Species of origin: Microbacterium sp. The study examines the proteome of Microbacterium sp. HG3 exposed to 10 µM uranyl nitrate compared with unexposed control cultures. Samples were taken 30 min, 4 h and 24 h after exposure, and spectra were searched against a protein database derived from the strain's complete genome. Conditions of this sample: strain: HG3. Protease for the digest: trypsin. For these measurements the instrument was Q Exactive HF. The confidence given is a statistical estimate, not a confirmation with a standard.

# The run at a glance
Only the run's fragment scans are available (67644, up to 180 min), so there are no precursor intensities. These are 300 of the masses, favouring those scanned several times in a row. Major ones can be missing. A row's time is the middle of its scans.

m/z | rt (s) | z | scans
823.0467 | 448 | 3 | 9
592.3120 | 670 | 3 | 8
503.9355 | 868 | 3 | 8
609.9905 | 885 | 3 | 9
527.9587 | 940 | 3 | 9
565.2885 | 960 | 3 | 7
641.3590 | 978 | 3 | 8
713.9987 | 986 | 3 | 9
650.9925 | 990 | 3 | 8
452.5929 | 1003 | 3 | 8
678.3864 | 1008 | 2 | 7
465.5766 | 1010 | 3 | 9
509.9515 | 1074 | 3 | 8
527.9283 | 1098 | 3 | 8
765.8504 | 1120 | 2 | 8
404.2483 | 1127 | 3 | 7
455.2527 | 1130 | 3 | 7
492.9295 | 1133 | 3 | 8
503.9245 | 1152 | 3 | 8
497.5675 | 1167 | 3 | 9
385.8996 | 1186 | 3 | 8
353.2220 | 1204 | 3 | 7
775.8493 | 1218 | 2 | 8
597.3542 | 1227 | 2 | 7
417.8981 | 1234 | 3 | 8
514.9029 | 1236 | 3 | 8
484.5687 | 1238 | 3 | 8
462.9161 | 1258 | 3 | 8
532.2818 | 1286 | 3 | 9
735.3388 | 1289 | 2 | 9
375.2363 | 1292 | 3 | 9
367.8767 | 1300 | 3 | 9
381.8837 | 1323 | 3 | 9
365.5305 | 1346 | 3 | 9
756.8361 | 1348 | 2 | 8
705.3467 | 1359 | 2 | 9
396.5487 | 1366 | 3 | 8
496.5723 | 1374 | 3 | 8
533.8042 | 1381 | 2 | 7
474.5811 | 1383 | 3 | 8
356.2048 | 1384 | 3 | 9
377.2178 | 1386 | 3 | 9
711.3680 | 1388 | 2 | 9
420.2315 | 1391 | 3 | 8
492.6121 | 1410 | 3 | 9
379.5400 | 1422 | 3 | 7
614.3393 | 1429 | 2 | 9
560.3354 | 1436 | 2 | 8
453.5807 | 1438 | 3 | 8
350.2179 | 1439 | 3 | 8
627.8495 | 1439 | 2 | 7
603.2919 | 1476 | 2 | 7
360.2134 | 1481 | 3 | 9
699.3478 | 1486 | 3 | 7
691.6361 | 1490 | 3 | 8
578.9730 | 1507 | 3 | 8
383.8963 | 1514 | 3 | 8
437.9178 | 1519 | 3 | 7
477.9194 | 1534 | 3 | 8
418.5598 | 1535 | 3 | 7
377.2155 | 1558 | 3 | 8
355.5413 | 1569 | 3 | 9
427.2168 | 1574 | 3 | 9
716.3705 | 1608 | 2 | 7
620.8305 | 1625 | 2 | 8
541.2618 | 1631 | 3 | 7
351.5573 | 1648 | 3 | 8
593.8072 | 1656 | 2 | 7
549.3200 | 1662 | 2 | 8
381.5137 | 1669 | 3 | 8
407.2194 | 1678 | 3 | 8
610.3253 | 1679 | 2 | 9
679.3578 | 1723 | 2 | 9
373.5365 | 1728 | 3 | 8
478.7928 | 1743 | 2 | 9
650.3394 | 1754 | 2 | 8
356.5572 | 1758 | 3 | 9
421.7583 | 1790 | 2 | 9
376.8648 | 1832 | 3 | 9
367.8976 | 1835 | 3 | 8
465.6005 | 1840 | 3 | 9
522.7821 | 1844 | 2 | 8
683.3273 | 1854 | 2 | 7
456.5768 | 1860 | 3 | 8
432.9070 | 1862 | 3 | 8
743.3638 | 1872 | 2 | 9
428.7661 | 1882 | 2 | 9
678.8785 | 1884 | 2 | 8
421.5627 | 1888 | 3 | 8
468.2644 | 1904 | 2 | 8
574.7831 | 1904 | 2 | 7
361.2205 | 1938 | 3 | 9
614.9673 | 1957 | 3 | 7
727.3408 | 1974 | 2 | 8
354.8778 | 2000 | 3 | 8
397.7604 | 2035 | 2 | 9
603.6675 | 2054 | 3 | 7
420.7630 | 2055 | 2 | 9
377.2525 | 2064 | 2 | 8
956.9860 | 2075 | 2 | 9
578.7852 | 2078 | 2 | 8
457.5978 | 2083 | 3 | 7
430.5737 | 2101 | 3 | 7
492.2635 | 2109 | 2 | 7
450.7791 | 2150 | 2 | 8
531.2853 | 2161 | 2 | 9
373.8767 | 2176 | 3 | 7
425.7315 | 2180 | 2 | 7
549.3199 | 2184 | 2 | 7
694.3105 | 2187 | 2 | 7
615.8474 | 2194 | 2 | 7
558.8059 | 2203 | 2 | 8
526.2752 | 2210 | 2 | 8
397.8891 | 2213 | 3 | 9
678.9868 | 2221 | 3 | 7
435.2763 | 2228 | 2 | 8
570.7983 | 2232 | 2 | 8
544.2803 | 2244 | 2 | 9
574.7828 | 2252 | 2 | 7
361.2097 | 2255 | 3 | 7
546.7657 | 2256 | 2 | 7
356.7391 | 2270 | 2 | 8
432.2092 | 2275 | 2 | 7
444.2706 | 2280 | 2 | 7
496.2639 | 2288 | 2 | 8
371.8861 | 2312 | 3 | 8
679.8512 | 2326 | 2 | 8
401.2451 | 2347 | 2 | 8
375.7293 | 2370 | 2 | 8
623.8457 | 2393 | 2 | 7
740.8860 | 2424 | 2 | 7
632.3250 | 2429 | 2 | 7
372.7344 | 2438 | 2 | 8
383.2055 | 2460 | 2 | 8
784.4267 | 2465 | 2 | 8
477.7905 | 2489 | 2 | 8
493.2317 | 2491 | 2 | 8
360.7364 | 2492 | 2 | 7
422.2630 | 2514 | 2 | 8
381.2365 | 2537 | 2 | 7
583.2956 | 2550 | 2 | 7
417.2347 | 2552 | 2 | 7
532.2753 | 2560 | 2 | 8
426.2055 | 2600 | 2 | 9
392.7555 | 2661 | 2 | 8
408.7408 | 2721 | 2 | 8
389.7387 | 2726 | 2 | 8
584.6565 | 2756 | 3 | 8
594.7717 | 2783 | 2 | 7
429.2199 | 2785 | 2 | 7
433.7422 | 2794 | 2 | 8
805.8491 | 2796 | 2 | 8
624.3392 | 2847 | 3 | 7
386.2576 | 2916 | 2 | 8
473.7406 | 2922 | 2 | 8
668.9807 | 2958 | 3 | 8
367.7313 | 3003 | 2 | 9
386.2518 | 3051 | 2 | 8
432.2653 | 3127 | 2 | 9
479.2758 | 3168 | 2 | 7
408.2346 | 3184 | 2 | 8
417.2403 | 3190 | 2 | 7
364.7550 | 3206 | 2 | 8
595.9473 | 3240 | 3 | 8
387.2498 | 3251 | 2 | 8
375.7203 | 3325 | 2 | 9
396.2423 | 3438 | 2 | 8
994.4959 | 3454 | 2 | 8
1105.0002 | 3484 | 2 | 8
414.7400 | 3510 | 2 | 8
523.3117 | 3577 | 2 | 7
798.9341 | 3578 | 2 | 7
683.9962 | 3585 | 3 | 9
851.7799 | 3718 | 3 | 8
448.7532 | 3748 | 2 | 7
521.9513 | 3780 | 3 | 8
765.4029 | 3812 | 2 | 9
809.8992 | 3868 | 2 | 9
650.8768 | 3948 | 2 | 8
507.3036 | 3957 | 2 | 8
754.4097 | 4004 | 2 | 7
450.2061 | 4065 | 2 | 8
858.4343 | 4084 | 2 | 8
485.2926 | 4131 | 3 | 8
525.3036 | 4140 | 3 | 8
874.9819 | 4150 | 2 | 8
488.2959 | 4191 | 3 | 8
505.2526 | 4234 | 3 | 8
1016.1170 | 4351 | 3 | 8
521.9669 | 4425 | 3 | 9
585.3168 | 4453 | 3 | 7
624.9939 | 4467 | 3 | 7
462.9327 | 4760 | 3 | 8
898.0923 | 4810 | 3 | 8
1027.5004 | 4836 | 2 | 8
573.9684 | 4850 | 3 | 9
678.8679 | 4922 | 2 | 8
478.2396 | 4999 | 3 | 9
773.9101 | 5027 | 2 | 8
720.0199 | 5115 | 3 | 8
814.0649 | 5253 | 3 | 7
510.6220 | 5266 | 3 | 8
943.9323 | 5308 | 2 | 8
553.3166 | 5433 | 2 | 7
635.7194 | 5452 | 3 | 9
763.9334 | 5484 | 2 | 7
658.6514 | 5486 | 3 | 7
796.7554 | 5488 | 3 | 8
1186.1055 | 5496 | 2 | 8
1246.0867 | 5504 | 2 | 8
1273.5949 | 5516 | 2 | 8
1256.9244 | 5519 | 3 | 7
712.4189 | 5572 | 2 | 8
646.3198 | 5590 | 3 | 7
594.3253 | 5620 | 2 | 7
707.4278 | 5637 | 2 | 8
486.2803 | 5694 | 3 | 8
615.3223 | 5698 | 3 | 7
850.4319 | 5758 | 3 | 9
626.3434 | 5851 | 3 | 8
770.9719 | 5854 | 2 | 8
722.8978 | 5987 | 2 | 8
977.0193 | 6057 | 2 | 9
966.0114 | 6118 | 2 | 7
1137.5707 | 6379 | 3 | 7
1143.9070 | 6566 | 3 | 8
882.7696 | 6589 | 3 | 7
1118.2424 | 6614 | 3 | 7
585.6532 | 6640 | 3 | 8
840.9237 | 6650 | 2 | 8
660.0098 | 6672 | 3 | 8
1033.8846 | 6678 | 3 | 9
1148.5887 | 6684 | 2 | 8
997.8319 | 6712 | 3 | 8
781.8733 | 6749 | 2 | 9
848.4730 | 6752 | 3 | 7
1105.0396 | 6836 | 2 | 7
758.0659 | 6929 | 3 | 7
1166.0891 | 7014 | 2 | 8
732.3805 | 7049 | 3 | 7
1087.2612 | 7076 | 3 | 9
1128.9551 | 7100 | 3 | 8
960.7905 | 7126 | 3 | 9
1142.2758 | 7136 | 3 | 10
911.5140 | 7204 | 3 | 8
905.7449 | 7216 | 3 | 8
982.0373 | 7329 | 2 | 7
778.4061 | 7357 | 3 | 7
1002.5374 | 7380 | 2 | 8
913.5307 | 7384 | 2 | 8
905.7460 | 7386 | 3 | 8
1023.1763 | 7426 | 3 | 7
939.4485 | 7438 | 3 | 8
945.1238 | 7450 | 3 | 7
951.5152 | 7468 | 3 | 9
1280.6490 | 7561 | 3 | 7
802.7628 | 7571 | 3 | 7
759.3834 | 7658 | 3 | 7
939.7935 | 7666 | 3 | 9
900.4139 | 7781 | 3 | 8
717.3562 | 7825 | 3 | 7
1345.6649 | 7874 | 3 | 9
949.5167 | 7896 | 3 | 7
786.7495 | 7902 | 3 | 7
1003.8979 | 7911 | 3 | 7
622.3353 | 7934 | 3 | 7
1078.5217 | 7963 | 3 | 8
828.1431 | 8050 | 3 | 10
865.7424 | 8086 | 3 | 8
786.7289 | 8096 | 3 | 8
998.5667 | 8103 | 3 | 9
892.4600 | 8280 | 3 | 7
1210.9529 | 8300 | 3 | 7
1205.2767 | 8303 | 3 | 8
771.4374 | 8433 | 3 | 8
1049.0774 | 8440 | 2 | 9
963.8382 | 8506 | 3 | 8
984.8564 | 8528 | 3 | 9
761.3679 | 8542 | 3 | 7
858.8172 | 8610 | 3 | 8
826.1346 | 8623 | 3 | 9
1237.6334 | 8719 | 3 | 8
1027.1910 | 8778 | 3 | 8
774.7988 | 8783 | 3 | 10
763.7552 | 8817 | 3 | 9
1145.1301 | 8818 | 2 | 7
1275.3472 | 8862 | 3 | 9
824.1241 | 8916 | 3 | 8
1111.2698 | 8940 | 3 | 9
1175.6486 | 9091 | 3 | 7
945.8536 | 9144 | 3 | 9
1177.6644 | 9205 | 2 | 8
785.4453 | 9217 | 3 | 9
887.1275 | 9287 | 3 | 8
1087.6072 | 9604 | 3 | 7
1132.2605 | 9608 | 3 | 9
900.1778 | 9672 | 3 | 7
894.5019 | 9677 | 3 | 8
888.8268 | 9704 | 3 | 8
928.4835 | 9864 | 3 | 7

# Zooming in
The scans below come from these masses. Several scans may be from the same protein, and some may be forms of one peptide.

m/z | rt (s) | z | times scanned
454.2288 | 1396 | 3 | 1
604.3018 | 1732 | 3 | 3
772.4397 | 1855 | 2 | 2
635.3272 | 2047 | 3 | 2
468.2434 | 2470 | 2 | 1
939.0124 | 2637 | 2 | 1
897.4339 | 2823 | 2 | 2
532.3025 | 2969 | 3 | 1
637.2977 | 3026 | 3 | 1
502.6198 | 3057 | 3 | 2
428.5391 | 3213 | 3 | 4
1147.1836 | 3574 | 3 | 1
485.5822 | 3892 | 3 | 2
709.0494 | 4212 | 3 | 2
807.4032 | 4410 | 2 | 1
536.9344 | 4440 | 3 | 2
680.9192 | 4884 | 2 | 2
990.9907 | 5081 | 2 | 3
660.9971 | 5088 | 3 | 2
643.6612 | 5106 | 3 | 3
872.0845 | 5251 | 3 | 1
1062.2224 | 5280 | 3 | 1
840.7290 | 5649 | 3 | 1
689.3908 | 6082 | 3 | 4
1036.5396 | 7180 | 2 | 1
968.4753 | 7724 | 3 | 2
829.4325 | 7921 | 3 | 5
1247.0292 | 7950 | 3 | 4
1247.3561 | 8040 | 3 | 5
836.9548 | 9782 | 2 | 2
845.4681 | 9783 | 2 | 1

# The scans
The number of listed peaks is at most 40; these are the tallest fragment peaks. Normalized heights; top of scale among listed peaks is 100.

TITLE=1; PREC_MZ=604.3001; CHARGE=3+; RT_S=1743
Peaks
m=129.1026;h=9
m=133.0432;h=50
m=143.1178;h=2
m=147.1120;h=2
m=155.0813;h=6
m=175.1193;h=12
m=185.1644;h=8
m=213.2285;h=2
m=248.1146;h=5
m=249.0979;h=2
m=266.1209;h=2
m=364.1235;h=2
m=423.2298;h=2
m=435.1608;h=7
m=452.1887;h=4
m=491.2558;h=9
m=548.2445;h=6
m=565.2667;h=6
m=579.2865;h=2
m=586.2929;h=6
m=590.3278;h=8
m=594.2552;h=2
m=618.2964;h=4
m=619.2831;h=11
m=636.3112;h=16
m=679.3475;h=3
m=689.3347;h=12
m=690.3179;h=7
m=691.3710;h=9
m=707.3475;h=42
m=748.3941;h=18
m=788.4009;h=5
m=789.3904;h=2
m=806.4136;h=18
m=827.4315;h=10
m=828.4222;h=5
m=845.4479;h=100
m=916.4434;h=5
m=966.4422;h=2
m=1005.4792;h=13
Peptide call: QHDALAAVC(cam)PGTVNTTR, 99%
Fragment annotation:
ion	m/z
C(cam) immonium	133.0432
internal PG	155.0813
y1	175.1193
b2-H2O	248.1146
b2-NH3	249.0979
b2	266.1209
b3-NH3	364.1235
y8^2+	423.2298
b4-NH3	435.1608
b4	452.1887
y4	491.2558
b5-NH3	548.2445
b5	565.2667
y11-H2O^2+	579.2865
y5	590.3278
b6-H2O	618.2964
b6-NH3	619.2831
b6	636.3112
a7	679.3475
b7-H2O	689.3347
b7-NH3	690.3179
y6	691.3710
b7	707.3475
y7	748.3941
b8-H2O	788.4009
b8-NH3	789.3904
b8	806.4136
y8-H2O	827.4315
y8-NH3	828.4222
y8	845.4479
b9	966.4422
y9	1005.4792

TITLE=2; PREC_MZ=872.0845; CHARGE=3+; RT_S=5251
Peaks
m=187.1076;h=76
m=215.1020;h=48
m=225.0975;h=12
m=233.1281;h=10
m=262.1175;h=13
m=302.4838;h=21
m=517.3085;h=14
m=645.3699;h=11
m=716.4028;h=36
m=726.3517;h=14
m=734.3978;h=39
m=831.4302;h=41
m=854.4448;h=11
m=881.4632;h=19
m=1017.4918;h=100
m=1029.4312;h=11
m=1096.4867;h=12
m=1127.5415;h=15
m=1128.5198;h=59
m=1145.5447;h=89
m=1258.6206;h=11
Peptide call: DVFNEDFTKM(ox)LIQGEDAQQTIR, 90%
Fragment annotation:
ion	m/z
a2	187.1076
b2	215.1020
internal FN	262.1175
y4	517.3085
y5	645.3699
y6	716.4028
b12-H2O^2+	726.3517
y7	831.4302
y9	1017.4918
b9	1096.4867
y10-H2O	1127.5415
y10-NH3	1128.5198
y10	1145.5447

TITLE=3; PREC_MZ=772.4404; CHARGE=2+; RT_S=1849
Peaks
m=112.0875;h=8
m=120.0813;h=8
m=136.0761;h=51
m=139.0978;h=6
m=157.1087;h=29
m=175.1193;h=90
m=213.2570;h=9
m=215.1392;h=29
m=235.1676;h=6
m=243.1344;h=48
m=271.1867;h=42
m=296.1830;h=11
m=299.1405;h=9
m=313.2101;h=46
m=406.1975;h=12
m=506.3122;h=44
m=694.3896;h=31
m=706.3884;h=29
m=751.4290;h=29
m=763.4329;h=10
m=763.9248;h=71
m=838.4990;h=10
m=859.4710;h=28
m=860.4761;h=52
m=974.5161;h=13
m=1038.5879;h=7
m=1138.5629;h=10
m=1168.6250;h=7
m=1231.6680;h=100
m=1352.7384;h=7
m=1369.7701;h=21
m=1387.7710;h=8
Peptide call: RRPVVTEAEFLAR, 90%
Fragment annotation:
ion	m/z
R-NH3 immonium	112.0875
F immonium	120.0813
y1-H2O	157.1087
y1	175.1193
b2-NH3	296.1830
b2	313.2101
y4	506.3122
y12^2+	694.3896
y6	706.3884
precursor-H2O^2+	763.4329
precursor-NH3^2+	763.9248
b7	838.4990
b10-NH3	1168.6250
y11	1231.6680
b12-NH3	1352.7384
b12	1369.7701
y12	1387.7710

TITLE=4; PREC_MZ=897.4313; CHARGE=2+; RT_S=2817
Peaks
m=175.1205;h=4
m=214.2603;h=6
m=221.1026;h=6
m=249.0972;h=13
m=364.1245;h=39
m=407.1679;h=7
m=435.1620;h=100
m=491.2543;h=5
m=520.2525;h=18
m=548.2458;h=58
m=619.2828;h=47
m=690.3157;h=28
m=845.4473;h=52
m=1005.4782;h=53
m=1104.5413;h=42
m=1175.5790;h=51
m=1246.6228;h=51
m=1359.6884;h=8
Compared with scan 1, the neutral mass is about 17.03 Da lighter. The peaks in common include that scan's y1, y4, y8 and y9. Moved by the same mass: scan 1's b2 to 249.0972, b4 to 435.1620, b5 to 548.2458, b6 to 619.2828, b7 to 690.3157.
Peptide call: (pyro)-QHDALAAVC(cam)PGTVNTTR, 99%
Fragment annotation:
ion	m/z
y1	175.1205
a2	221.1026
b2	249.0972
b3	364.1245
a4	407.1679
b4	435.1620
y4	491.2543
a5	520.2525
b5	548.2458
b6	619.2828
b7	690.3157
y8	845.4473
y9	1005.4782
y10	1104.5413
y11	1175.5790
y12	1246.6228
y13	1359.6884

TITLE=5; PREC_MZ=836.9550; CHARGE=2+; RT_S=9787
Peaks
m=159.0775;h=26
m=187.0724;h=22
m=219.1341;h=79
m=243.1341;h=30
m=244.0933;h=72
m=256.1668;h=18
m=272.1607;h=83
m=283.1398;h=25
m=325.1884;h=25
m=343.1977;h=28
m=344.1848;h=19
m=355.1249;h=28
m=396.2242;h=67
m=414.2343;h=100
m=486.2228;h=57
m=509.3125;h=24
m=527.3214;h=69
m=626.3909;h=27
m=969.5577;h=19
Peptide call: SAIAALVTELLEGGELS, 95%
Fragment annotation:
ion	m/z
b2	159.0775
internal EG	187.0724
y2	219.1341
internal EL	243.1341
internal EGG	244.0933
internal AIA	256.1668
b3	272.1607
b4-H2O	325.1884
b4	343.1977
internal TEL	344.1848
b5-H2O	396.2242
b5	414.2343
b6-H2O	509.3125
b6	527.3214
b7	626.3909
b10	969.5577

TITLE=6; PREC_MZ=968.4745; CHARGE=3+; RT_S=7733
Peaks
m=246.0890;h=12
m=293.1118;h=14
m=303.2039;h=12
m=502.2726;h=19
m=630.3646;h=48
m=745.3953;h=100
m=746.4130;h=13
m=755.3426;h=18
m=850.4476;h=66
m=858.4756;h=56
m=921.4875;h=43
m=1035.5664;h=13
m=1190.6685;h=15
Peptide call: MNSVSGSSESESISQFFQILGSVAQQR, 60%; alternatively other, 40%
Fragment annotation:
ion	m/z
b2	246.0890
y4	502.2726
y7	745.3953
y8	858.4756

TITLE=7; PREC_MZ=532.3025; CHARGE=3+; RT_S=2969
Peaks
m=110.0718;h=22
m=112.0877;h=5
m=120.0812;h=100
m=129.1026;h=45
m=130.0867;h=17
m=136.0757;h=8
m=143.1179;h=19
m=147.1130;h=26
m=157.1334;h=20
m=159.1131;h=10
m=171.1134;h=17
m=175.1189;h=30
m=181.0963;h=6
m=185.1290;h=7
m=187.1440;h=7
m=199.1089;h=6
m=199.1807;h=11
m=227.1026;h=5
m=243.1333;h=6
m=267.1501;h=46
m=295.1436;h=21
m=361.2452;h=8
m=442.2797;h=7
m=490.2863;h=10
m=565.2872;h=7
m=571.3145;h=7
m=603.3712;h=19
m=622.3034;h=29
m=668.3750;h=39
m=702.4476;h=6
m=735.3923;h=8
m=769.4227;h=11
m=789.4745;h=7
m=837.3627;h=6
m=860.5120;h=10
Peptide call: VGRHDGIASVIETLK, 99%
Fragment annotation:
ion	m/z
H immonium	110.0718
R-NH3 immonium	112.0877
a2	129.1026
y1-NH3	130.0867
y1	147.1130
y3	361.2452
y4	490.2863
b5	565.2872
y5	603.3712
b6	622.3034
y6	702.4476
b7	735.3923
y7	789.4745
y8	860.5120

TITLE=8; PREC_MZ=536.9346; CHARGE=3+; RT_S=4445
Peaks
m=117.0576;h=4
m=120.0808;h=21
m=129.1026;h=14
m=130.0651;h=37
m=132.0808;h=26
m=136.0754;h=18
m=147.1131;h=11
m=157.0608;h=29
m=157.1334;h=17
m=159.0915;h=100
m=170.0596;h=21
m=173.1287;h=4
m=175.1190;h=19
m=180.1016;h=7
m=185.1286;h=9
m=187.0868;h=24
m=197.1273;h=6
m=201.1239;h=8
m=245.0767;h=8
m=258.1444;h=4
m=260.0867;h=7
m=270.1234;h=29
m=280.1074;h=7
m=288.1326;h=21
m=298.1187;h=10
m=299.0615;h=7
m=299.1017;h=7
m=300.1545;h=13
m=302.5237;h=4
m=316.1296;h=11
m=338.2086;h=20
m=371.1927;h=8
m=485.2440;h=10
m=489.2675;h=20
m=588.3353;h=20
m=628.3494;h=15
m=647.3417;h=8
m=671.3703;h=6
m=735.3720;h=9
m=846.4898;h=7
Peptide call: EWWEAYVTVNRR, 60%; alternatively other, 40%
Fragment annotation:
ion	m/z
Y immonium	136.0754
W immonium	159.0915
y1	175.1190
a2	288.1326
b2-H2O	298.1187
b2	316.1296
y5-NH3	628.3494
y10^2+	647.3417

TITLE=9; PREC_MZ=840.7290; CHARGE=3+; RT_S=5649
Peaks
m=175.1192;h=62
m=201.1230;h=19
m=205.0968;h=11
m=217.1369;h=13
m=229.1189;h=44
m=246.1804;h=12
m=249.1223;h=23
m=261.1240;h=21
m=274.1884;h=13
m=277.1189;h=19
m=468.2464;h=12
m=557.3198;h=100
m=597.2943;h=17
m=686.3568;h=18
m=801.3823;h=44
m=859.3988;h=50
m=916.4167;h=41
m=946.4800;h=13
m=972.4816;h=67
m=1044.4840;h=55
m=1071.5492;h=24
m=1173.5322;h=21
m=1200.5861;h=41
Peptide call: TSSLHAFDIVEFEQDDEPWVR, 99%
Fragment annotation:
ion	m/z
y1	175.1192
internal SL	201.1230
internal DI	229.1189
internal EF-CO	249.1223
y2	274.1884
internal EF	277.1189
y4	557.3198
b6	597.2943
y5	686.3568
y6	801.3823
b8	859.3988
y7	916.4167
b9	972.4816
y8	1044.4840
b10	1071.5492
y9	1173.5322
b11	1200.5861

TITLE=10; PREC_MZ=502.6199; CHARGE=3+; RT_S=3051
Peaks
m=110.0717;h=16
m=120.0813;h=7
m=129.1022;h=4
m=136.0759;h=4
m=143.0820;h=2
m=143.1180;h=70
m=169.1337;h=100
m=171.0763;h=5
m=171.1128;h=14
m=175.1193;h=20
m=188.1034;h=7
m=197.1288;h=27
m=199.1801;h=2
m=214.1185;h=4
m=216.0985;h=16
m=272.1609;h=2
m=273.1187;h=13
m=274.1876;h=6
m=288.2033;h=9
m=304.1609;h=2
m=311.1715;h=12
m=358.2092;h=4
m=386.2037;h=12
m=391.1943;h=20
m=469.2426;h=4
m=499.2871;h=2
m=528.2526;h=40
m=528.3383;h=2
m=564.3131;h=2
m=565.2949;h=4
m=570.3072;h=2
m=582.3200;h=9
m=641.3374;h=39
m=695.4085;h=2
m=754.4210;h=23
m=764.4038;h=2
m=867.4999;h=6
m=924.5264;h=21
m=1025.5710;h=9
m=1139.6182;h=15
Peptide call: GLPVNTGLIIHSER, 99%
Fragment annotation:
ion	m/z
H immonium	110.0717
a2	143.1180
internal PV-CO	169.1337
b2	171.1128
y1	175.1193
internal NT-CO	188.1034
internal PV	197.1288
internal VN	214.1185
internal NT	216.0985
internal TGL	272.1609
internal NTG	273.1187
y2	304.1609
internal PVN	311.1715
internal NTGL	386.2037
y3	391.1943
internal PVNTG	469.2426
y4	528.2526
b6-H2O	564.3131
b6-NH3	565.2949
y10^2+	570.3072
b6	582.3200
y5	641.3374
y6	754.4210
y7	867.4999
y8	924.5264
y9	1025.5710
y10	1139.6182

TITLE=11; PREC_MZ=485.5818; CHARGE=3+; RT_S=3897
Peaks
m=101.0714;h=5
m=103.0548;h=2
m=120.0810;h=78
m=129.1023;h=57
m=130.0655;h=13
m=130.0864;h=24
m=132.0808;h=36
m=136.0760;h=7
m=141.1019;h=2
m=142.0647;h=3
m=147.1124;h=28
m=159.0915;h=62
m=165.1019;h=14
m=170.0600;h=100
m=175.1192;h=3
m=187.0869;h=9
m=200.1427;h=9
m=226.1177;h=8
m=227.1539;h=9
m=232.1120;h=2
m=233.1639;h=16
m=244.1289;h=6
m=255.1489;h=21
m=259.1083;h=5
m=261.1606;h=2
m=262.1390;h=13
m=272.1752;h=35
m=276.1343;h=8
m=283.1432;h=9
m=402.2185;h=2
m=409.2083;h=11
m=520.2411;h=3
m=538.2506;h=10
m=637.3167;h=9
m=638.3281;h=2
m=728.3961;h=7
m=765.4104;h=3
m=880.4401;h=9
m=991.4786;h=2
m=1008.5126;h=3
Peptide call: WIFQDKVEFDK, 99%
Fragment annotation:
ion	m/z
Q immonium	101.0714
F immonium	120.0810
y1-H2O	129.1023
y1-NH3	130.0864
y1	147.1124
W immonium	159.0915
internal IF-CO	233.1639
y2-H2O	244.1289
internal IF	261.1606
y2	262.1390
a2	272.1752
internal FQ	276.1343
y3	409.2083
y4-H2O	520.2411
y4	538.2506
y5	637.3167
y6	765.4104
y7	880.4401
y8-NH3	991.4786

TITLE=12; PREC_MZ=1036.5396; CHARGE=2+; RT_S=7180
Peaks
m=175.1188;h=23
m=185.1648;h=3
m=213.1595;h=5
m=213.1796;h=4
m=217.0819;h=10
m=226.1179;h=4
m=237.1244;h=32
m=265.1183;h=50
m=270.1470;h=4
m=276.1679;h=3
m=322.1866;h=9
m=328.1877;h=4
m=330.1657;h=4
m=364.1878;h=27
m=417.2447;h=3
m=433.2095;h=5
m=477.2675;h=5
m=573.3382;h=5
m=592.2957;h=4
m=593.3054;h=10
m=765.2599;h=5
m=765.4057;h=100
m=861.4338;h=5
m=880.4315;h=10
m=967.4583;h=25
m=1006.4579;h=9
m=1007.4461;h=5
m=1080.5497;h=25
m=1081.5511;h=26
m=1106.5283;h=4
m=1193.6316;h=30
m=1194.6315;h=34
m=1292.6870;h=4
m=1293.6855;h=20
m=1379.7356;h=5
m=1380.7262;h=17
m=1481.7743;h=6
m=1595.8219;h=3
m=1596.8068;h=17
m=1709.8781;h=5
Peptide call: TYVLDTSVLLSDPQAFFR, 99%
Fragment annotation:
ion	m/z
y1	175.1188
internal VL-CO	185.1648
internal VL	213.1595
internal DT	217.0819
internal PQ	226.1179
a2	237.1244
b2	265.1183
y2	322.1866
internal VLD	328.1877
internal LDT	330.1657
b3	364.1878
b4	477.2675
b5	592.2957
y6	765.4057
b8-H2O	861.4338
y7	880.4315
y8	967.4583
y9	1080.5497
y9 M+1	1081.5511
y10	1193.6316
y10 M+1	1194.6315
y11	1292.6870
y12	1379.7356
y14	1595.8219

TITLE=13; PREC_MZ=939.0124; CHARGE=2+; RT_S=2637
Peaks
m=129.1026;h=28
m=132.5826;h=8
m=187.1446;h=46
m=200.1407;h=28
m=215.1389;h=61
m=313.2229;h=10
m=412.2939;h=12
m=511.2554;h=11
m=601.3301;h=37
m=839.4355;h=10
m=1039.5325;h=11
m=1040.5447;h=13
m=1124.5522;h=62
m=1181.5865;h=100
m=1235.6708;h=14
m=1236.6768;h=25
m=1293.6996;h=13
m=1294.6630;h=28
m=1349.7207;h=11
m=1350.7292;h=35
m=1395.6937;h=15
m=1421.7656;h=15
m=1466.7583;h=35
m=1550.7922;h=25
Peptide call: TLIEAGGPVTVTHPEVTR, 90%
Fragment annotation:
ion	m/z
a2	187.1446
b2	215.1389
y5	601.3301
y7	839.4355
y11	1235.6708
y13	1349.7207
Probable second peptide in the scan: AKIVATLGPATSTYETVR, 2+, precursor 939.52. Ions: b2 200.1407, b3 313.2229, b4 412.2939, y10 1124.5522, y12 1294.6630

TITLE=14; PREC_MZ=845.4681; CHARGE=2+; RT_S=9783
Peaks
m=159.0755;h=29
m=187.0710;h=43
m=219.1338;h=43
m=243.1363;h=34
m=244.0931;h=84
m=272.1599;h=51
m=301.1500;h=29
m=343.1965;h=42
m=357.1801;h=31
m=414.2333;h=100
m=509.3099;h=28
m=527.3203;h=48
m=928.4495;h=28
Peptide call: SAIAALVTELLEAGELS with an M+3 precursor, 90%
Fragment annotation:
ion	m/z
b2	159.0755
internal GE	187.0710
y2	219.1338
b3	272.1599
b4	343.1965
b5	414.2333
b6-H2O	509.3099
b6	527.3203

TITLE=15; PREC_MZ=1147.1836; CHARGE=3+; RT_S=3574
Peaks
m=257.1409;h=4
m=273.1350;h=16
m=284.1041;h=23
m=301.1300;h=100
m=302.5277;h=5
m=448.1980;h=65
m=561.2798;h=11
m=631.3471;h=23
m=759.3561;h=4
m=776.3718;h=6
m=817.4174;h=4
Peptide call: YHFISQQGVEAMSNEEAEQLAGSDADHYRR with an M+1 precursor, 35%; alternatively YHFISQQGVEAMSN(deam)EEAEQLAGSDADHYRR, 15%; alternatively other, 50%
Fragment annotation (first sequence):
ion	m/z
a2	273.1350
b2	301.1300
b3	448.1980
b4	561.2798
y4	631.3471
y13^2+	759.3561
b6	776.3718
y6	817.4174

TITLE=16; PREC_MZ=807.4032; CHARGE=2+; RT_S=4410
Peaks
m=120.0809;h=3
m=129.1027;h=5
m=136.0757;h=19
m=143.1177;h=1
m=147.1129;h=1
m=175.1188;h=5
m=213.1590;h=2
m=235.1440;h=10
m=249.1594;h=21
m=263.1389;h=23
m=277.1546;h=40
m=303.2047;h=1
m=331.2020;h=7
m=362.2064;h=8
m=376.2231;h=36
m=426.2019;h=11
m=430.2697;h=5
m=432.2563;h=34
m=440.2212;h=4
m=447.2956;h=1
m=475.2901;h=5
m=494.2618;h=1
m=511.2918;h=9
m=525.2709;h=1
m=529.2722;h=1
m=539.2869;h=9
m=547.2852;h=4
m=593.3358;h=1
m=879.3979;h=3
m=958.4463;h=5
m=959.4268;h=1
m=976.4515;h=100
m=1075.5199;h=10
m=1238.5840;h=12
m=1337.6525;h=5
Peptide call: YLVYVPGGSMN(deam)GISR, 99%
Fragment annotation:
ion	m/z
Y immonium	136.0757
y1	175.1188
internal LV	213.1590
internal VY-CO	235.1440
a2	249.1594
internal VY	263.1389
b2	277.1546
internal VYV	362.2064
b3	376.2231
y4	432.2563
internal LVYV	475.2901
a4	511.2918
y5-H2O	529.2722
b4	539.2869
y5	547.2852
y9	879.3979
y10-H2O	958.4463
y10-NH3	959.4268
y10	976.4515
y11	1075.5199
y12	1238.5840
y13	1337.6525

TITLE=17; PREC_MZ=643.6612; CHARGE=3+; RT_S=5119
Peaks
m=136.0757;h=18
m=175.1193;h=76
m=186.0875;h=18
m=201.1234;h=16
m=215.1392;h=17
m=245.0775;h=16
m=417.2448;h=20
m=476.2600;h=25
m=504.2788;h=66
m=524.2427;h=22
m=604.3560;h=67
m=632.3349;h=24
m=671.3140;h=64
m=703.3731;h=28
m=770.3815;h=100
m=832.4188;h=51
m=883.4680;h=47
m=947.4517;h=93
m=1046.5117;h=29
Peptide call: SLHDAFVIVDEAQSLER, 99%
Fragment annotation:
ion	m/z
y1	175.1193
b2	201.1234
internal DE	245.0775
y3	417.2448
y4	504.2788
b5	524.2427
y5	632.3349
b6	671.3140
y6	703.3731
b7	770.3815
y7	832.4188
b8	883.4680
y8	947.4517
y9	1046.5117

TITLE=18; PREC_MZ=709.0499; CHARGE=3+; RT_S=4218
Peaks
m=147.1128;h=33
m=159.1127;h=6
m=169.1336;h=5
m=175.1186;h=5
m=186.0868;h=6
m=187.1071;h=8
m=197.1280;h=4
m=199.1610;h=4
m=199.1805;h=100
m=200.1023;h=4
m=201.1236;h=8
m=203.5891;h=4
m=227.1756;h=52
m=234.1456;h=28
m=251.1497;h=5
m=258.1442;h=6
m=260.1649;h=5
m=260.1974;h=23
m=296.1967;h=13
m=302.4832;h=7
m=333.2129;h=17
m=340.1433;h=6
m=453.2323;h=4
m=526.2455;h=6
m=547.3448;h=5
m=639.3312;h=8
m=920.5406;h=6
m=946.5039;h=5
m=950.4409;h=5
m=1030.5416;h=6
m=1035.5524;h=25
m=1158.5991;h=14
Peptide call: ILSVAMHLAQDGQDVTIVSK, 90%
Fragment annotation:
ion	m/z
y1	147.1128
internal SV-CO	159.1127
internal GQ	186.0868
internal SV	187.1071
a2	199.1805
internal AQ	200.1023
internal LS	201.1236
b2	227.1756
y2	234.1456
internal HL	251.1497
internal SVA	258.1442
b3-H2O	296.1967
y3	333.2129
internal AMH	340.1433
y5	547.3448

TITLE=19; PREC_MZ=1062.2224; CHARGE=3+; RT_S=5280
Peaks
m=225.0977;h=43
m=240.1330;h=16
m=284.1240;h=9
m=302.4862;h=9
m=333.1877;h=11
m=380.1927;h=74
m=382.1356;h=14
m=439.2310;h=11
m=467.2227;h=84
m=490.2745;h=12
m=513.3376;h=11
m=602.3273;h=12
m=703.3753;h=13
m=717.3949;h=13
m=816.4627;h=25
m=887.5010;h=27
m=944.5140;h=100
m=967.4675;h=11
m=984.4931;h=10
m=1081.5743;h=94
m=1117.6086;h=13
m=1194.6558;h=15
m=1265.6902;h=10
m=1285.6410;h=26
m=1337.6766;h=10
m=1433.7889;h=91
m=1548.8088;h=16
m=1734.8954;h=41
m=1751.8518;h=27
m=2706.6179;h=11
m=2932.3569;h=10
Peptide call: LEHSPGAQFGLAEISVDPAALHGAITGLQER, 90%
Fragment annotation:
ion	m/z
internal HS	225.0977
internal PAA	240.1330
internal DPA	284.1240
b3	380.1927
a4	439.2310
b4	467.2227
internal PAALH	490.2745
y5	602.3273
y6	703.3753
y14^2+	717.3949
y7	816.4627
y8	887.5010
y9	944.5140
b9	967.4675
y10	1081.5743
y11	1194.6558
y12	1265.6902
y14	1433.7889
y15	1548.8088
y17	1734.8954
b17	1751.8518

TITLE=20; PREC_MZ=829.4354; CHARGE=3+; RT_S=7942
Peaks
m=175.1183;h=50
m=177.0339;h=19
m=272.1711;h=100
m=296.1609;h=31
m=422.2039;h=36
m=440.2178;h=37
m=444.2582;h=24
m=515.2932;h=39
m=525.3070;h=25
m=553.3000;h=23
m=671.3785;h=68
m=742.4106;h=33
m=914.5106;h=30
Peptide call: (pyro)-QALSGIFGSSAAASEVLTAAGVAPTAR, 90%
Fragment annotation:
ion	m/z
y1	175.1183
b3	296.1609
b5-H2O	422.2039
b5	440.2178
y4	444.2582
y5	515.2932
a6	525.3070
b6	553.3000
y7	671.3785
y8	742.4106
y10	914.5106

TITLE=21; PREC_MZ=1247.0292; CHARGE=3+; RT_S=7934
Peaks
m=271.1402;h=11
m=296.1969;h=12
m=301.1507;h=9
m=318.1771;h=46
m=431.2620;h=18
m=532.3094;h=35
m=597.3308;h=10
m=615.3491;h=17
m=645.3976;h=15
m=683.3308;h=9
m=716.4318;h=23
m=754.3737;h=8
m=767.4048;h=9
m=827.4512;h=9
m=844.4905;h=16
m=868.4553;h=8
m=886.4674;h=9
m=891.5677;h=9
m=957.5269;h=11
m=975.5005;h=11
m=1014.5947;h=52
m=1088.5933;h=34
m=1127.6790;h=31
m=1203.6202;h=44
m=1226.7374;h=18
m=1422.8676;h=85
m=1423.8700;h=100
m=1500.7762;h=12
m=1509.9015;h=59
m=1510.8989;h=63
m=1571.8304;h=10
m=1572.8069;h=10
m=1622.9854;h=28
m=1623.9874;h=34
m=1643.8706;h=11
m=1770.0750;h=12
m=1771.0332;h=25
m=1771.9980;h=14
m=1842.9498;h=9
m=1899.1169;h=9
Peptide call: SKAQTVSTTAIDPTVAAGAAQFLSPVVLGLQALTINGK, 99%
Fragment annotation:
ion	m/z
internal AAQ	271.1402
internal PVV	296.1969
y3-NH3	301.1507
y3	318.1771
y4	431.2620
y5	532.3094
b6-H2O	597.3308
b6	615.3491
y6	645.3976
y7	716.4318
y8	844.4905
b9-H2O	886.4674
y10	1014.5947
b11	1088.5933
y11	1127.6790
b12	1203.6202
y12	1226.7374
y14	1422.8676
y14 M+1	1423.8700
y15	1509.9015
y15 M+1	1510.8989
b16	1571.8304
y16	1622.9854
y16 M+1	1623.9874

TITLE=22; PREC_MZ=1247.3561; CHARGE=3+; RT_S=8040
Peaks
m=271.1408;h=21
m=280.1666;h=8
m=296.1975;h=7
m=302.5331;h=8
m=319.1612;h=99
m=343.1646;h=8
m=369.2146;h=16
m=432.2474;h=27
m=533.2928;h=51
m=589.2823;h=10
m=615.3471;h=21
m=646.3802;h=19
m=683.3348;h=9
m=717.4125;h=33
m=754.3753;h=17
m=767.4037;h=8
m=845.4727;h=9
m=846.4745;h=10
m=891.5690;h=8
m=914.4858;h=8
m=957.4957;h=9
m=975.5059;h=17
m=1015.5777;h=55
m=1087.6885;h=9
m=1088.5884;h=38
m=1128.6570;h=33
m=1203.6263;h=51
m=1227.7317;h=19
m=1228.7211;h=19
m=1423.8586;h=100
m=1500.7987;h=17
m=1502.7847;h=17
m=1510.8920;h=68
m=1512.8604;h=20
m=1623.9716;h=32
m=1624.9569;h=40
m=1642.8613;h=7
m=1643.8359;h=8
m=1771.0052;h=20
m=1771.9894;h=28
Relative to scan 21, this peptide measures about 0.98 Da heavier. Shared peaks include that scan's b6, b11 and b12. Moved by the same mass: that scan's y3 to 319.1612, y4 to 432.2474, y5 to 533.2928, y6 to 646.3802, y7 to 717.4125.
Peptide call: SKAQTVSTTAIDPTVAAGAAQFLSPVVLGLQALTIN(deam)GK, 95%
Fragment annotation:
ion	m/z
internal AAQ	271.1408
internal PVV	296.1975
y3	319.1612
internal PTVA	369.2146
y4	432.2474
y5	533.2928
b6	615.3471
y6	646.3802
y7	717.4125
y8	845.4727
b10-H2O	957.4957
b10	975.5059
y10	1015.5777
b11	1088.5884
y11	1128.6570
b12	1203.6263
y12	1227.7317
y14	1423.8586
b15	1500.7987
y15	1510.8920
y16	1623.9716
b17	1642.8613
y17	1771.0052

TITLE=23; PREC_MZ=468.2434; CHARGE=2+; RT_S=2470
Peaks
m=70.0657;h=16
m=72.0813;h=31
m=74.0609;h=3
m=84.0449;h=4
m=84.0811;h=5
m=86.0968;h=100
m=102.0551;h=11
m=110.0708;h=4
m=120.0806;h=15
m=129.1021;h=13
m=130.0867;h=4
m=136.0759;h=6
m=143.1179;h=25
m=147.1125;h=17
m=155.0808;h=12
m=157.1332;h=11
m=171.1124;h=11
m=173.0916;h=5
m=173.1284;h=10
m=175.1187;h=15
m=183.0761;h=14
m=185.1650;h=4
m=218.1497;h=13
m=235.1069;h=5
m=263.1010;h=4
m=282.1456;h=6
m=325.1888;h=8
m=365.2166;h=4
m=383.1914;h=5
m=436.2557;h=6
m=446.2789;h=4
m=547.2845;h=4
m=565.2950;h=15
Peptide call: EAGLEAFAK, 99%
Fragment annotation:
ion	m/z
E-H2O immonium	84.0449
K-NH3 immonium	84.0811
L/I immonium	86.0968
a1	102.0551
F immonium	120.0806
y1-H2O	129.1021
y1-NH3	130.0867
internal GL-CO	143.1179
y1	147.1125
internal GL	171.1124
a2	173.0916
b2-H2O	183.0761
y2	218.1497
y3	365.2166
y4	436.2557
y5-H2O	547.2845
y5	565.2950

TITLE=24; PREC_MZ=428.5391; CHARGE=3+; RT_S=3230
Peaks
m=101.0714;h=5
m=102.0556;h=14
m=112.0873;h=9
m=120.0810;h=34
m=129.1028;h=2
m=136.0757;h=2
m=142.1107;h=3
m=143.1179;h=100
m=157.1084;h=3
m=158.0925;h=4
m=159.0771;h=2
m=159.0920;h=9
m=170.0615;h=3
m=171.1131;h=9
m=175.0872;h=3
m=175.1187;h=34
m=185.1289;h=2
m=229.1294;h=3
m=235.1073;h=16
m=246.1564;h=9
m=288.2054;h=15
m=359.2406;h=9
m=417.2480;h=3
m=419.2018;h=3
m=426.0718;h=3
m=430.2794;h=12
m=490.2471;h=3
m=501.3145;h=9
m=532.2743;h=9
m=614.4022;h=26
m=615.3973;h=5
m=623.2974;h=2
Peptide call: DFRFGEDELR, 99%
Fragment annotation:
ion	m/z
E immonium	102.0556
R-NH3 immonium	112.0873
F immonium	120.0810
y1-H2O	157.1084
y1-NH3	158.0925
y1	175.1187
a2	235.1073
y2	288.2054
y3	417.2480
b3	419.2018
y4	532.2743
b5	623.2974

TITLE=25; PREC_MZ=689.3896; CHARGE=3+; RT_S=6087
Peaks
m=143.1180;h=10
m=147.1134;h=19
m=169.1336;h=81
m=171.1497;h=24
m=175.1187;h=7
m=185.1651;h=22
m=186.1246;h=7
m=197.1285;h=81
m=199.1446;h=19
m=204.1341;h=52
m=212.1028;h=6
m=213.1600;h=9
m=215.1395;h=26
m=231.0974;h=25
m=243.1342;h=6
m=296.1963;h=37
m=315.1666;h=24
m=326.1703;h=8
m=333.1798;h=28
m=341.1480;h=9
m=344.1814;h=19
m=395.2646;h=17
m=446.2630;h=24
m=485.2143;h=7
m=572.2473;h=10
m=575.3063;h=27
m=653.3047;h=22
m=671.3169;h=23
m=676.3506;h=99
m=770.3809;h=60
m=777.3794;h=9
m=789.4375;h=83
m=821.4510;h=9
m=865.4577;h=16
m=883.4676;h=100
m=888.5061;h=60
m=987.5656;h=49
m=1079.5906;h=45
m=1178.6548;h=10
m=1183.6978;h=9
Peptide call: FAEHSVVIPVVVITELEGK, 50%; alternatively FAEHSVVLPVVVITELEGK, 50%
Fragment annotation (first sequence):
ion	m/z
y1	147.1134
internal PV-CO	169.1336
internal VV-CO	171.1497
internal VI-CO	185.1651
y2-H2O	186.1246
internal PV	197.1285
internal VV	199.1446
y2	204.1341
internal VI	213.1600
internal IT	215.1395
internal TE	231.0974
internal EL	243.1342
internal PVV	296.1963
y3-H2O	315.1666
internal ITE-H2O	326.1703
y3	333.1798
internal ITE	344.1814
internal PVVV	395.2646
y4	446.2630
b4	485.2143
b5	572.2473
y5	575.3063
b6-H2O	653.3047
b6	671.3169
y6	676.3506
b7	770.3809
y7	789.4375
b8-H2O	865.4577
b8	883.4676
y8	888.5061
y9	987.5656
b10	1079.5906
b11	1178.6548
y11	1183.6978

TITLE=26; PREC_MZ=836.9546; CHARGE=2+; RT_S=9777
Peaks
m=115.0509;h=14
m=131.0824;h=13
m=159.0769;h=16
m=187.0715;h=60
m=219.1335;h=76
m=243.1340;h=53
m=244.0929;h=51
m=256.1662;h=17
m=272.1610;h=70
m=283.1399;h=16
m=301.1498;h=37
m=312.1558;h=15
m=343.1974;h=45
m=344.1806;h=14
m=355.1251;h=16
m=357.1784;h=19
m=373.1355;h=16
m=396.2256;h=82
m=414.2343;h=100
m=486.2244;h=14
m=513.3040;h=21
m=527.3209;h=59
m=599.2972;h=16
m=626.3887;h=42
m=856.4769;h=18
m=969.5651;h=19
The same precursor as scan 5 and at about the same time. Recurring here: that scan's b2, b3, b4, b5, b6, b7, b10 and y2.
Peptide call: SAIAALVTELLEGGELS, 99%
Fragment annotation:
ion	m/z
internal GG	115.0509
a2	131.0824
b2	159.0769
internal EG	187.0715
y2	219.1335
internal EL	243.1340
internal EGG	244.0929
internal AIA	256.1662
b3	272.1610
b4	343.1974
internal TEL	344.1806
internal LEGG	357.1784
internal EGGE	373.1355
b5-H2O	396.2256
b5	414.2343
b6	527.3209
b7	626.3887
b9	856.4769
b10	969.5651

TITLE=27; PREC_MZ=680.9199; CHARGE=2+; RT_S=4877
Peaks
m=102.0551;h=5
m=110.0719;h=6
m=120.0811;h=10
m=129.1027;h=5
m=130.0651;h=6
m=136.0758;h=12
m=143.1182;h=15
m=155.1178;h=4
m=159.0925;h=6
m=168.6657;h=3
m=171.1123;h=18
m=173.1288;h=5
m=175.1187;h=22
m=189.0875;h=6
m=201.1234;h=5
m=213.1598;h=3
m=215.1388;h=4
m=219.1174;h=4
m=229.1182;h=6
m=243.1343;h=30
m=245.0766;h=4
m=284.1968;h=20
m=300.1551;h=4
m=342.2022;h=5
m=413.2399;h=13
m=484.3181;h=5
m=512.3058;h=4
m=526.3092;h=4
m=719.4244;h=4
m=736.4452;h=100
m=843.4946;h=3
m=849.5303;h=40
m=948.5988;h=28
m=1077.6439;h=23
Peptide call: GLLEVLPLTHIR, 99%
Fragment annotation:
ion	m/z
E immonium	102.0551
H immonium	110.0719
a2	143.1182
b2	171.1123
y1	175.1187
internal EV-CO	201.1234
internal VL	213.1598
internal LT	215.1388
internal EV	229.1182
internal LE	243.1343
b3	284.1968
internal LEV	342.2022
b4	413.2399
b5	512.3058
y4	526.3092
y6-NH3	719.4244
y6	736.4452
y7	849.5303
y8	948.5988
y9	1077.6439

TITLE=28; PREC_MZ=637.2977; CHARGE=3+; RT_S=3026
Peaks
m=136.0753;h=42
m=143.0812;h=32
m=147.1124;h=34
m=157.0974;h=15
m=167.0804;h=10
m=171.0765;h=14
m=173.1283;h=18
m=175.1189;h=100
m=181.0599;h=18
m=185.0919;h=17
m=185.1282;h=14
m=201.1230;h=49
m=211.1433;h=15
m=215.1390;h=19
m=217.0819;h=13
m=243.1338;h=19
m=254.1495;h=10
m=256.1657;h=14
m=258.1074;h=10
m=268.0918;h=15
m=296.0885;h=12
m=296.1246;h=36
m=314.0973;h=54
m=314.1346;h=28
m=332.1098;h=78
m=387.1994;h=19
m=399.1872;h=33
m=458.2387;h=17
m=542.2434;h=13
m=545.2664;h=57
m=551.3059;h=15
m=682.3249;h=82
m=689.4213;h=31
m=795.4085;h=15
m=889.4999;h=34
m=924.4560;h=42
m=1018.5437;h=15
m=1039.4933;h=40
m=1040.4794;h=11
Peptide call: ESDIPSELDEIHSAPDR, 99%
Fragment annotation:
ion	m/z
internal PS-CO	157.0974
internal PS-H2O	167.0804
y1	175.1189
internal PS	185.0919
internal IP	211.1433
internal EL-CO	215.1390
b2	217.0819
internal EL	243.1338
internal PSE-H2O	296.1246
b3-H2O	314.0973
internal PSE	314.1346
b3	332.1098
y3	387.1994
y4	458.2387
b5	542.2434
y5	545.2664
y6	682.3249
y7	795.4085
y8	924.4560
y9	1039.4933

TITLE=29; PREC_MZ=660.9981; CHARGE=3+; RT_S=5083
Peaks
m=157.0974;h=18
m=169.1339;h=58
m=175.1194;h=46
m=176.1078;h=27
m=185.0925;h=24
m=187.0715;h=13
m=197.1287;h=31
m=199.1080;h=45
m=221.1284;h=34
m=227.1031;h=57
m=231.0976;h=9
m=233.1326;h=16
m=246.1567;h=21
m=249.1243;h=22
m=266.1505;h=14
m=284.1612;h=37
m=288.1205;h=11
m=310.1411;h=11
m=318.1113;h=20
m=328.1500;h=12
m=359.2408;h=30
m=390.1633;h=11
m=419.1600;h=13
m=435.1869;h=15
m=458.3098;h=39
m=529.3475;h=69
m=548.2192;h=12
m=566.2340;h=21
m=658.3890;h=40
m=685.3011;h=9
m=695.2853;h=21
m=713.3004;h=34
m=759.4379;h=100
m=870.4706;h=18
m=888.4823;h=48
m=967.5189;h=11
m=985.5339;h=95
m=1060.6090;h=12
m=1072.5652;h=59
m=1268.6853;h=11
Peptide call: FTGEMFPVSPETEAVIAR, 99%
Fragment annotation:
ion	m/z
internal SP-CO	157.0974
internal PV-CO	169.1339
y1	175.1194
internal SP	185.0925
internal GE	187.0715
internal PV	197.1287
internal PE-CO	199.1080
a2	221.1284
internal PE	227.1031
internal ET	231.0976
y2	246.1567
b2	249.1243
internal PVS-H2O	266.1505
internal PVS	284.1612
internal TGE	288.1205
internal PET-H2O	310.1411
internal GEM	318.1113
internal PET	328.1500
y3	359.2408
internal TGEM	419.1600
b4	435.1869
y4	458.3098
y5	529.3475
b5-H2O	548.2192
b5	566.2340
y6	658.3890
a6	685.3011
b6-H2O	695.2853
b6	713.3004
y7	759.4379
y8-H2O	870.4706
y8	888.4823
y9-H2O	967.5189
y9	985.5339
y10	1072.5652
y12	1268.6853

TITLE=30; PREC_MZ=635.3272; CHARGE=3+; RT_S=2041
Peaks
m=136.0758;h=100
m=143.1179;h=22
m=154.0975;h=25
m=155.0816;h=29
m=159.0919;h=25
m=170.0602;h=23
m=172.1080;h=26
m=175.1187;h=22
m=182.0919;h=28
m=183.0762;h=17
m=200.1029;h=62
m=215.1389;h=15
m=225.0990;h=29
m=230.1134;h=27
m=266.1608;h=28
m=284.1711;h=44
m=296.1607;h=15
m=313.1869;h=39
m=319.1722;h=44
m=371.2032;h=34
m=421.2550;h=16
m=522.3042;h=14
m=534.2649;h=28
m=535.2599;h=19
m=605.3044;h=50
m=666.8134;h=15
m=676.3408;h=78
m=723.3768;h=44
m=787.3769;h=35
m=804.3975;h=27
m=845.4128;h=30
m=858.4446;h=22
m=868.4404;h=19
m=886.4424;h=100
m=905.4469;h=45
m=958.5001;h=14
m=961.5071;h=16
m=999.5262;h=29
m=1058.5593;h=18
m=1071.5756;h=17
Peptide call: GILHTSGGYLTQAAYSHK, 99%
Fragment annotation:
ion	m/z
Y immonium	136.0758
a2	143.1179
internal QA-CO	172.1080
internal QA	200.1029
internal LT	215.1389
internal SH	225.0990
internal TQ	230.1134
y2-H2O	266.1608
y2	284.1711
y3	371.2032
b4	421.2550
b5	522.3042
y4	534.2649
y5	605.3044
y6	676.3408
b8	723.3768
y7-NH3	787.3769
y7	804.3975
a9	858.4446
b9	886.4424
y8	905.4469
b10	999.5262

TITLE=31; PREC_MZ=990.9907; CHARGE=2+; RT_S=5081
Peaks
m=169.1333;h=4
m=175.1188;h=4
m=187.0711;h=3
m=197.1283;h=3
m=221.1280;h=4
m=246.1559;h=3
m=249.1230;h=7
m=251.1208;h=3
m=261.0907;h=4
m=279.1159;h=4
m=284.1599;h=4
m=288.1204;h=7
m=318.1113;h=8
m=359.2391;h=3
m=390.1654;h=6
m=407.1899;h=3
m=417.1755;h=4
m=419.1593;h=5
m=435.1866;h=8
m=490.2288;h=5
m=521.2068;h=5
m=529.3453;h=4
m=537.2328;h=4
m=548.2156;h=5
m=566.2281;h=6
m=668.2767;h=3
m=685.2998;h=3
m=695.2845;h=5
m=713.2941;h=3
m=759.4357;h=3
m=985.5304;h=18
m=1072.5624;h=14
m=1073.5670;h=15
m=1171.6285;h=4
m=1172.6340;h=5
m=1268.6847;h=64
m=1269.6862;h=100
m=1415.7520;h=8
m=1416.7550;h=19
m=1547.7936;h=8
Same neutral mass as scan 29, in a different charge state and at about the same time. Shared peaks include that scan's y1, y2, y3, y5, y7, y9, y10 and y12.
Peptide call: FTGEMFPVSPETEAVIAR, 99%
Fragment annotation:
ion	m/z
internal PV-CO	169.1333
y1	175.1188
internal GE	187.0711
internal PV	197.1283
a2	221.1280
y2	246.1559
b2	249.1230
internal MF-CO	251.1208
internal EM	261.0907
internal MF	279.1159
internal PVS	284.1599
internal TGE	288.1204
internal GEM	318.1113
y3	359.2391
a4	407.1899
b4-H2O	417.1755
internal TGEM	419.1593
b4	435.1866
y5	529.3453
b5-H2O	548.2156
b5	566.2281
a6	685.2998
b6-H2O	695.2845
b6	713.2941
y7	759.4357
y9	985.5304
y10	1072.5624
y10 M+1	1073.5670
y11	1171.6285
y11 M+1	1172.6340
y12	1268.6847
y13	1415.7520

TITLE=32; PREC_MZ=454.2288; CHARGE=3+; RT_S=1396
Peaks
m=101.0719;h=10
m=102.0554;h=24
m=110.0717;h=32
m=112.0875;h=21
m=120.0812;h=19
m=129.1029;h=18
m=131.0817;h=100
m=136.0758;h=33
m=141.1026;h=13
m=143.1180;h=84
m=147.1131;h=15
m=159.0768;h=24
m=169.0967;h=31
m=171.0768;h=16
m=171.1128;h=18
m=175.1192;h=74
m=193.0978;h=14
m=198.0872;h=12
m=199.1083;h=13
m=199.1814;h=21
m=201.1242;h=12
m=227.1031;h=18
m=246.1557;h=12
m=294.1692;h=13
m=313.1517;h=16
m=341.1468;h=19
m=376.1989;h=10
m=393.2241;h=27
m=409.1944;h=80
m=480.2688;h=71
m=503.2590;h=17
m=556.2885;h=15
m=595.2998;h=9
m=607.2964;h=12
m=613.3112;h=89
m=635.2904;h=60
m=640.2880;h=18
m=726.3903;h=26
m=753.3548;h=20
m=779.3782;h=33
Peptide call: RHDPEIGYFAR, 99%
Fragment annotation:
ion	m/z
E immonium	102.0554
H immonium	110.0717
R-NH3 immonium	112.0875
F immonium	120.0812
Y immonium	136.0758
internal IG-CO	143.1180
internal IG	171.1128
y1	175.1192
internal PE-CO	199.1083
internal PE	227.1031
y2	246.1557
b2	294.1692
y3-NH3	376.1989
y3	393.2241
b3	409.1944
y4	556.2885
a5	607.2964
y5	613.3112
b5	635.2904
y6	726.3903

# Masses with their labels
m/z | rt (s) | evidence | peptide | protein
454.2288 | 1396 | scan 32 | RHDPEIGYFAR | ATP-binding protein (A0A4Y4B527)
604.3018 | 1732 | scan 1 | QHDALAAVC(cam)PGTVNTTR | Flagellar biosynthesis protein (A0AAD4A0D7)
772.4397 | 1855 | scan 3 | RRPVVTEAEFLAR | Ribonuclease E (A0A4Y4B779)
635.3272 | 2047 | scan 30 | GILHTSGGYLTQAAYSHK | -
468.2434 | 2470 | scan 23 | EAGLEAFAK | -
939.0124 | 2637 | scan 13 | TLIEAGGPVTVTHPEVTR | -
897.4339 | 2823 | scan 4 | (pyro)-QHDALAAVC(cam)PGTVNTTR | Flagellar biosynthesis protein (A0AAD4A0D7)
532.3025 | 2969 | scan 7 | VGRHDGIASVIETLK | ATP-binding protein (A0A4Y4B527)
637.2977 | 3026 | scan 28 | ESDIPSELDEIHSAPDR | -
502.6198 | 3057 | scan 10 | GLPVNTGLIIHSER | ATP-binding protein (A0A4Y4B527)
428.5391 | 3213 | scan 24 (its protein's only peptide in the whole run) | DFRFGEDELR | Nicotinate phosphoribosyltransferase (A0A2T7WT56) (rests on one peptide)
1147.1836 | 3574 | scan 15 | YHFISQQGVEAMSNEEAEQLAGSDADHYRR with an M+1 precursor (only a guess) | -
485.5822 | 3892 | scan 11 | WIFQDKVEFDK | Flagellar biosynthesis protein (A0AAD4A0D7)
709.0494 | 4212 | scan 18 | ILSVAMHLAQDGQDVTIVSK | ATP-binding protein (A0A4Y4B527)
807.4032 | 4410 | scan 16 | YLVYVPGGSMN(deam)GISR | Ribonuclease E (A0A4Y4B779)
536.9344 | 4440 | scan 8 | EWWEAYVTVNRR (uncertain) | -
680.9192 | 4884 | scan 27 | GLLEVLPLTHIR | ATP-binding protein (A0A4Y4B527)
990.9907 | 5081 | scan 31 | FTGEMFPVSPETEAVIAR | -
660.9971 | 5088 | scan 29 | FTGEMFPVSPETEAVIAR | -
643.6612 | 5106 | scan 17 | SLHDAFVIVDEAQSLER | ATP-binding protein (A0A4Y4B527)
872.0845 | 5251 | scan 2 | DVFNEDFTKM(ox)LIQGEDAQQTIR | Ribonuclease E (A0A4Y4B779)
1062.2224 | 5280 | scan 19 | LEHSPGAQFGLAEISVDPAALHGAITGLQER | Prephenate dehydrogenase (A0AAD3X5V1)
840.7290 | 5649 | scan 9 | TSSLHAFDIVEFEQDDEPWVR | -
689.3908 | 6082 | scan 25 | FAEHSVVIPVVVITELEGK (I or L uncertain) | ATP-binding protein (A0A4Y4B527)
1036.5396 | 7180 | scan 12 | TYVLDTSVLLSDPQAFFR | ATP-binding protein (A0A4Y4B527)
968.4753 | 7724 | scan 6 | MNSVSGSSESESISQFFQILGSVAQQR (uncertain) | -
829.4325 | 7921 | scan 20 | (pyro)-QALSGIFGSSAAASEVLTAAGVAPTAR | -
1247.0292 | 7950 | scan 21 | SKAQTVSTTAIDPTVAAGAAQFLSPVVLGLQALTINGK | -
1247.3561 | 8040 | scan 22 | SKAQTVSTTAIDPTVAAGAAQFLSPVVLGLQALTIN(deam)GK | -
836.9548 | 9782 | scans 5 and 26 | SAIAALVTELLEGGELS | ATP-binding protein (A0A4Y4B527)
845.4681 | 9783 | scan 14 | SAIAALVTELLEAGELS with an M+3 precursor | a variant or close relative of ATP-binding protein (A0A4Y4B527)

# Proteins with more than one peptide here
- Scans 1, 4 and 11: 2 peptides of Flagellar biosynthesis protein (F6W70_08915, A0AAD4A0D7, Microbacterium maritypicum). These scans cover residues 97-107 and 183-199 of its 338 residues.
- Scans 2, 3 and 16: 3 peptides of Ribonuclease E (MLI01_09690, A0A4Y4B779, Microbacterium maritypicum). These scans cover residues 278-290, 416-430 and 508-529 of its 871 residues.
- Scans 5, 7, 10, 12, 14, 17, 18, 25, 26, 27 and 32: 10 peptides of ATP-binding protein (MLI01_18300, A0A4Y4B527, Microbacterium maritypicum) or of its close relatives.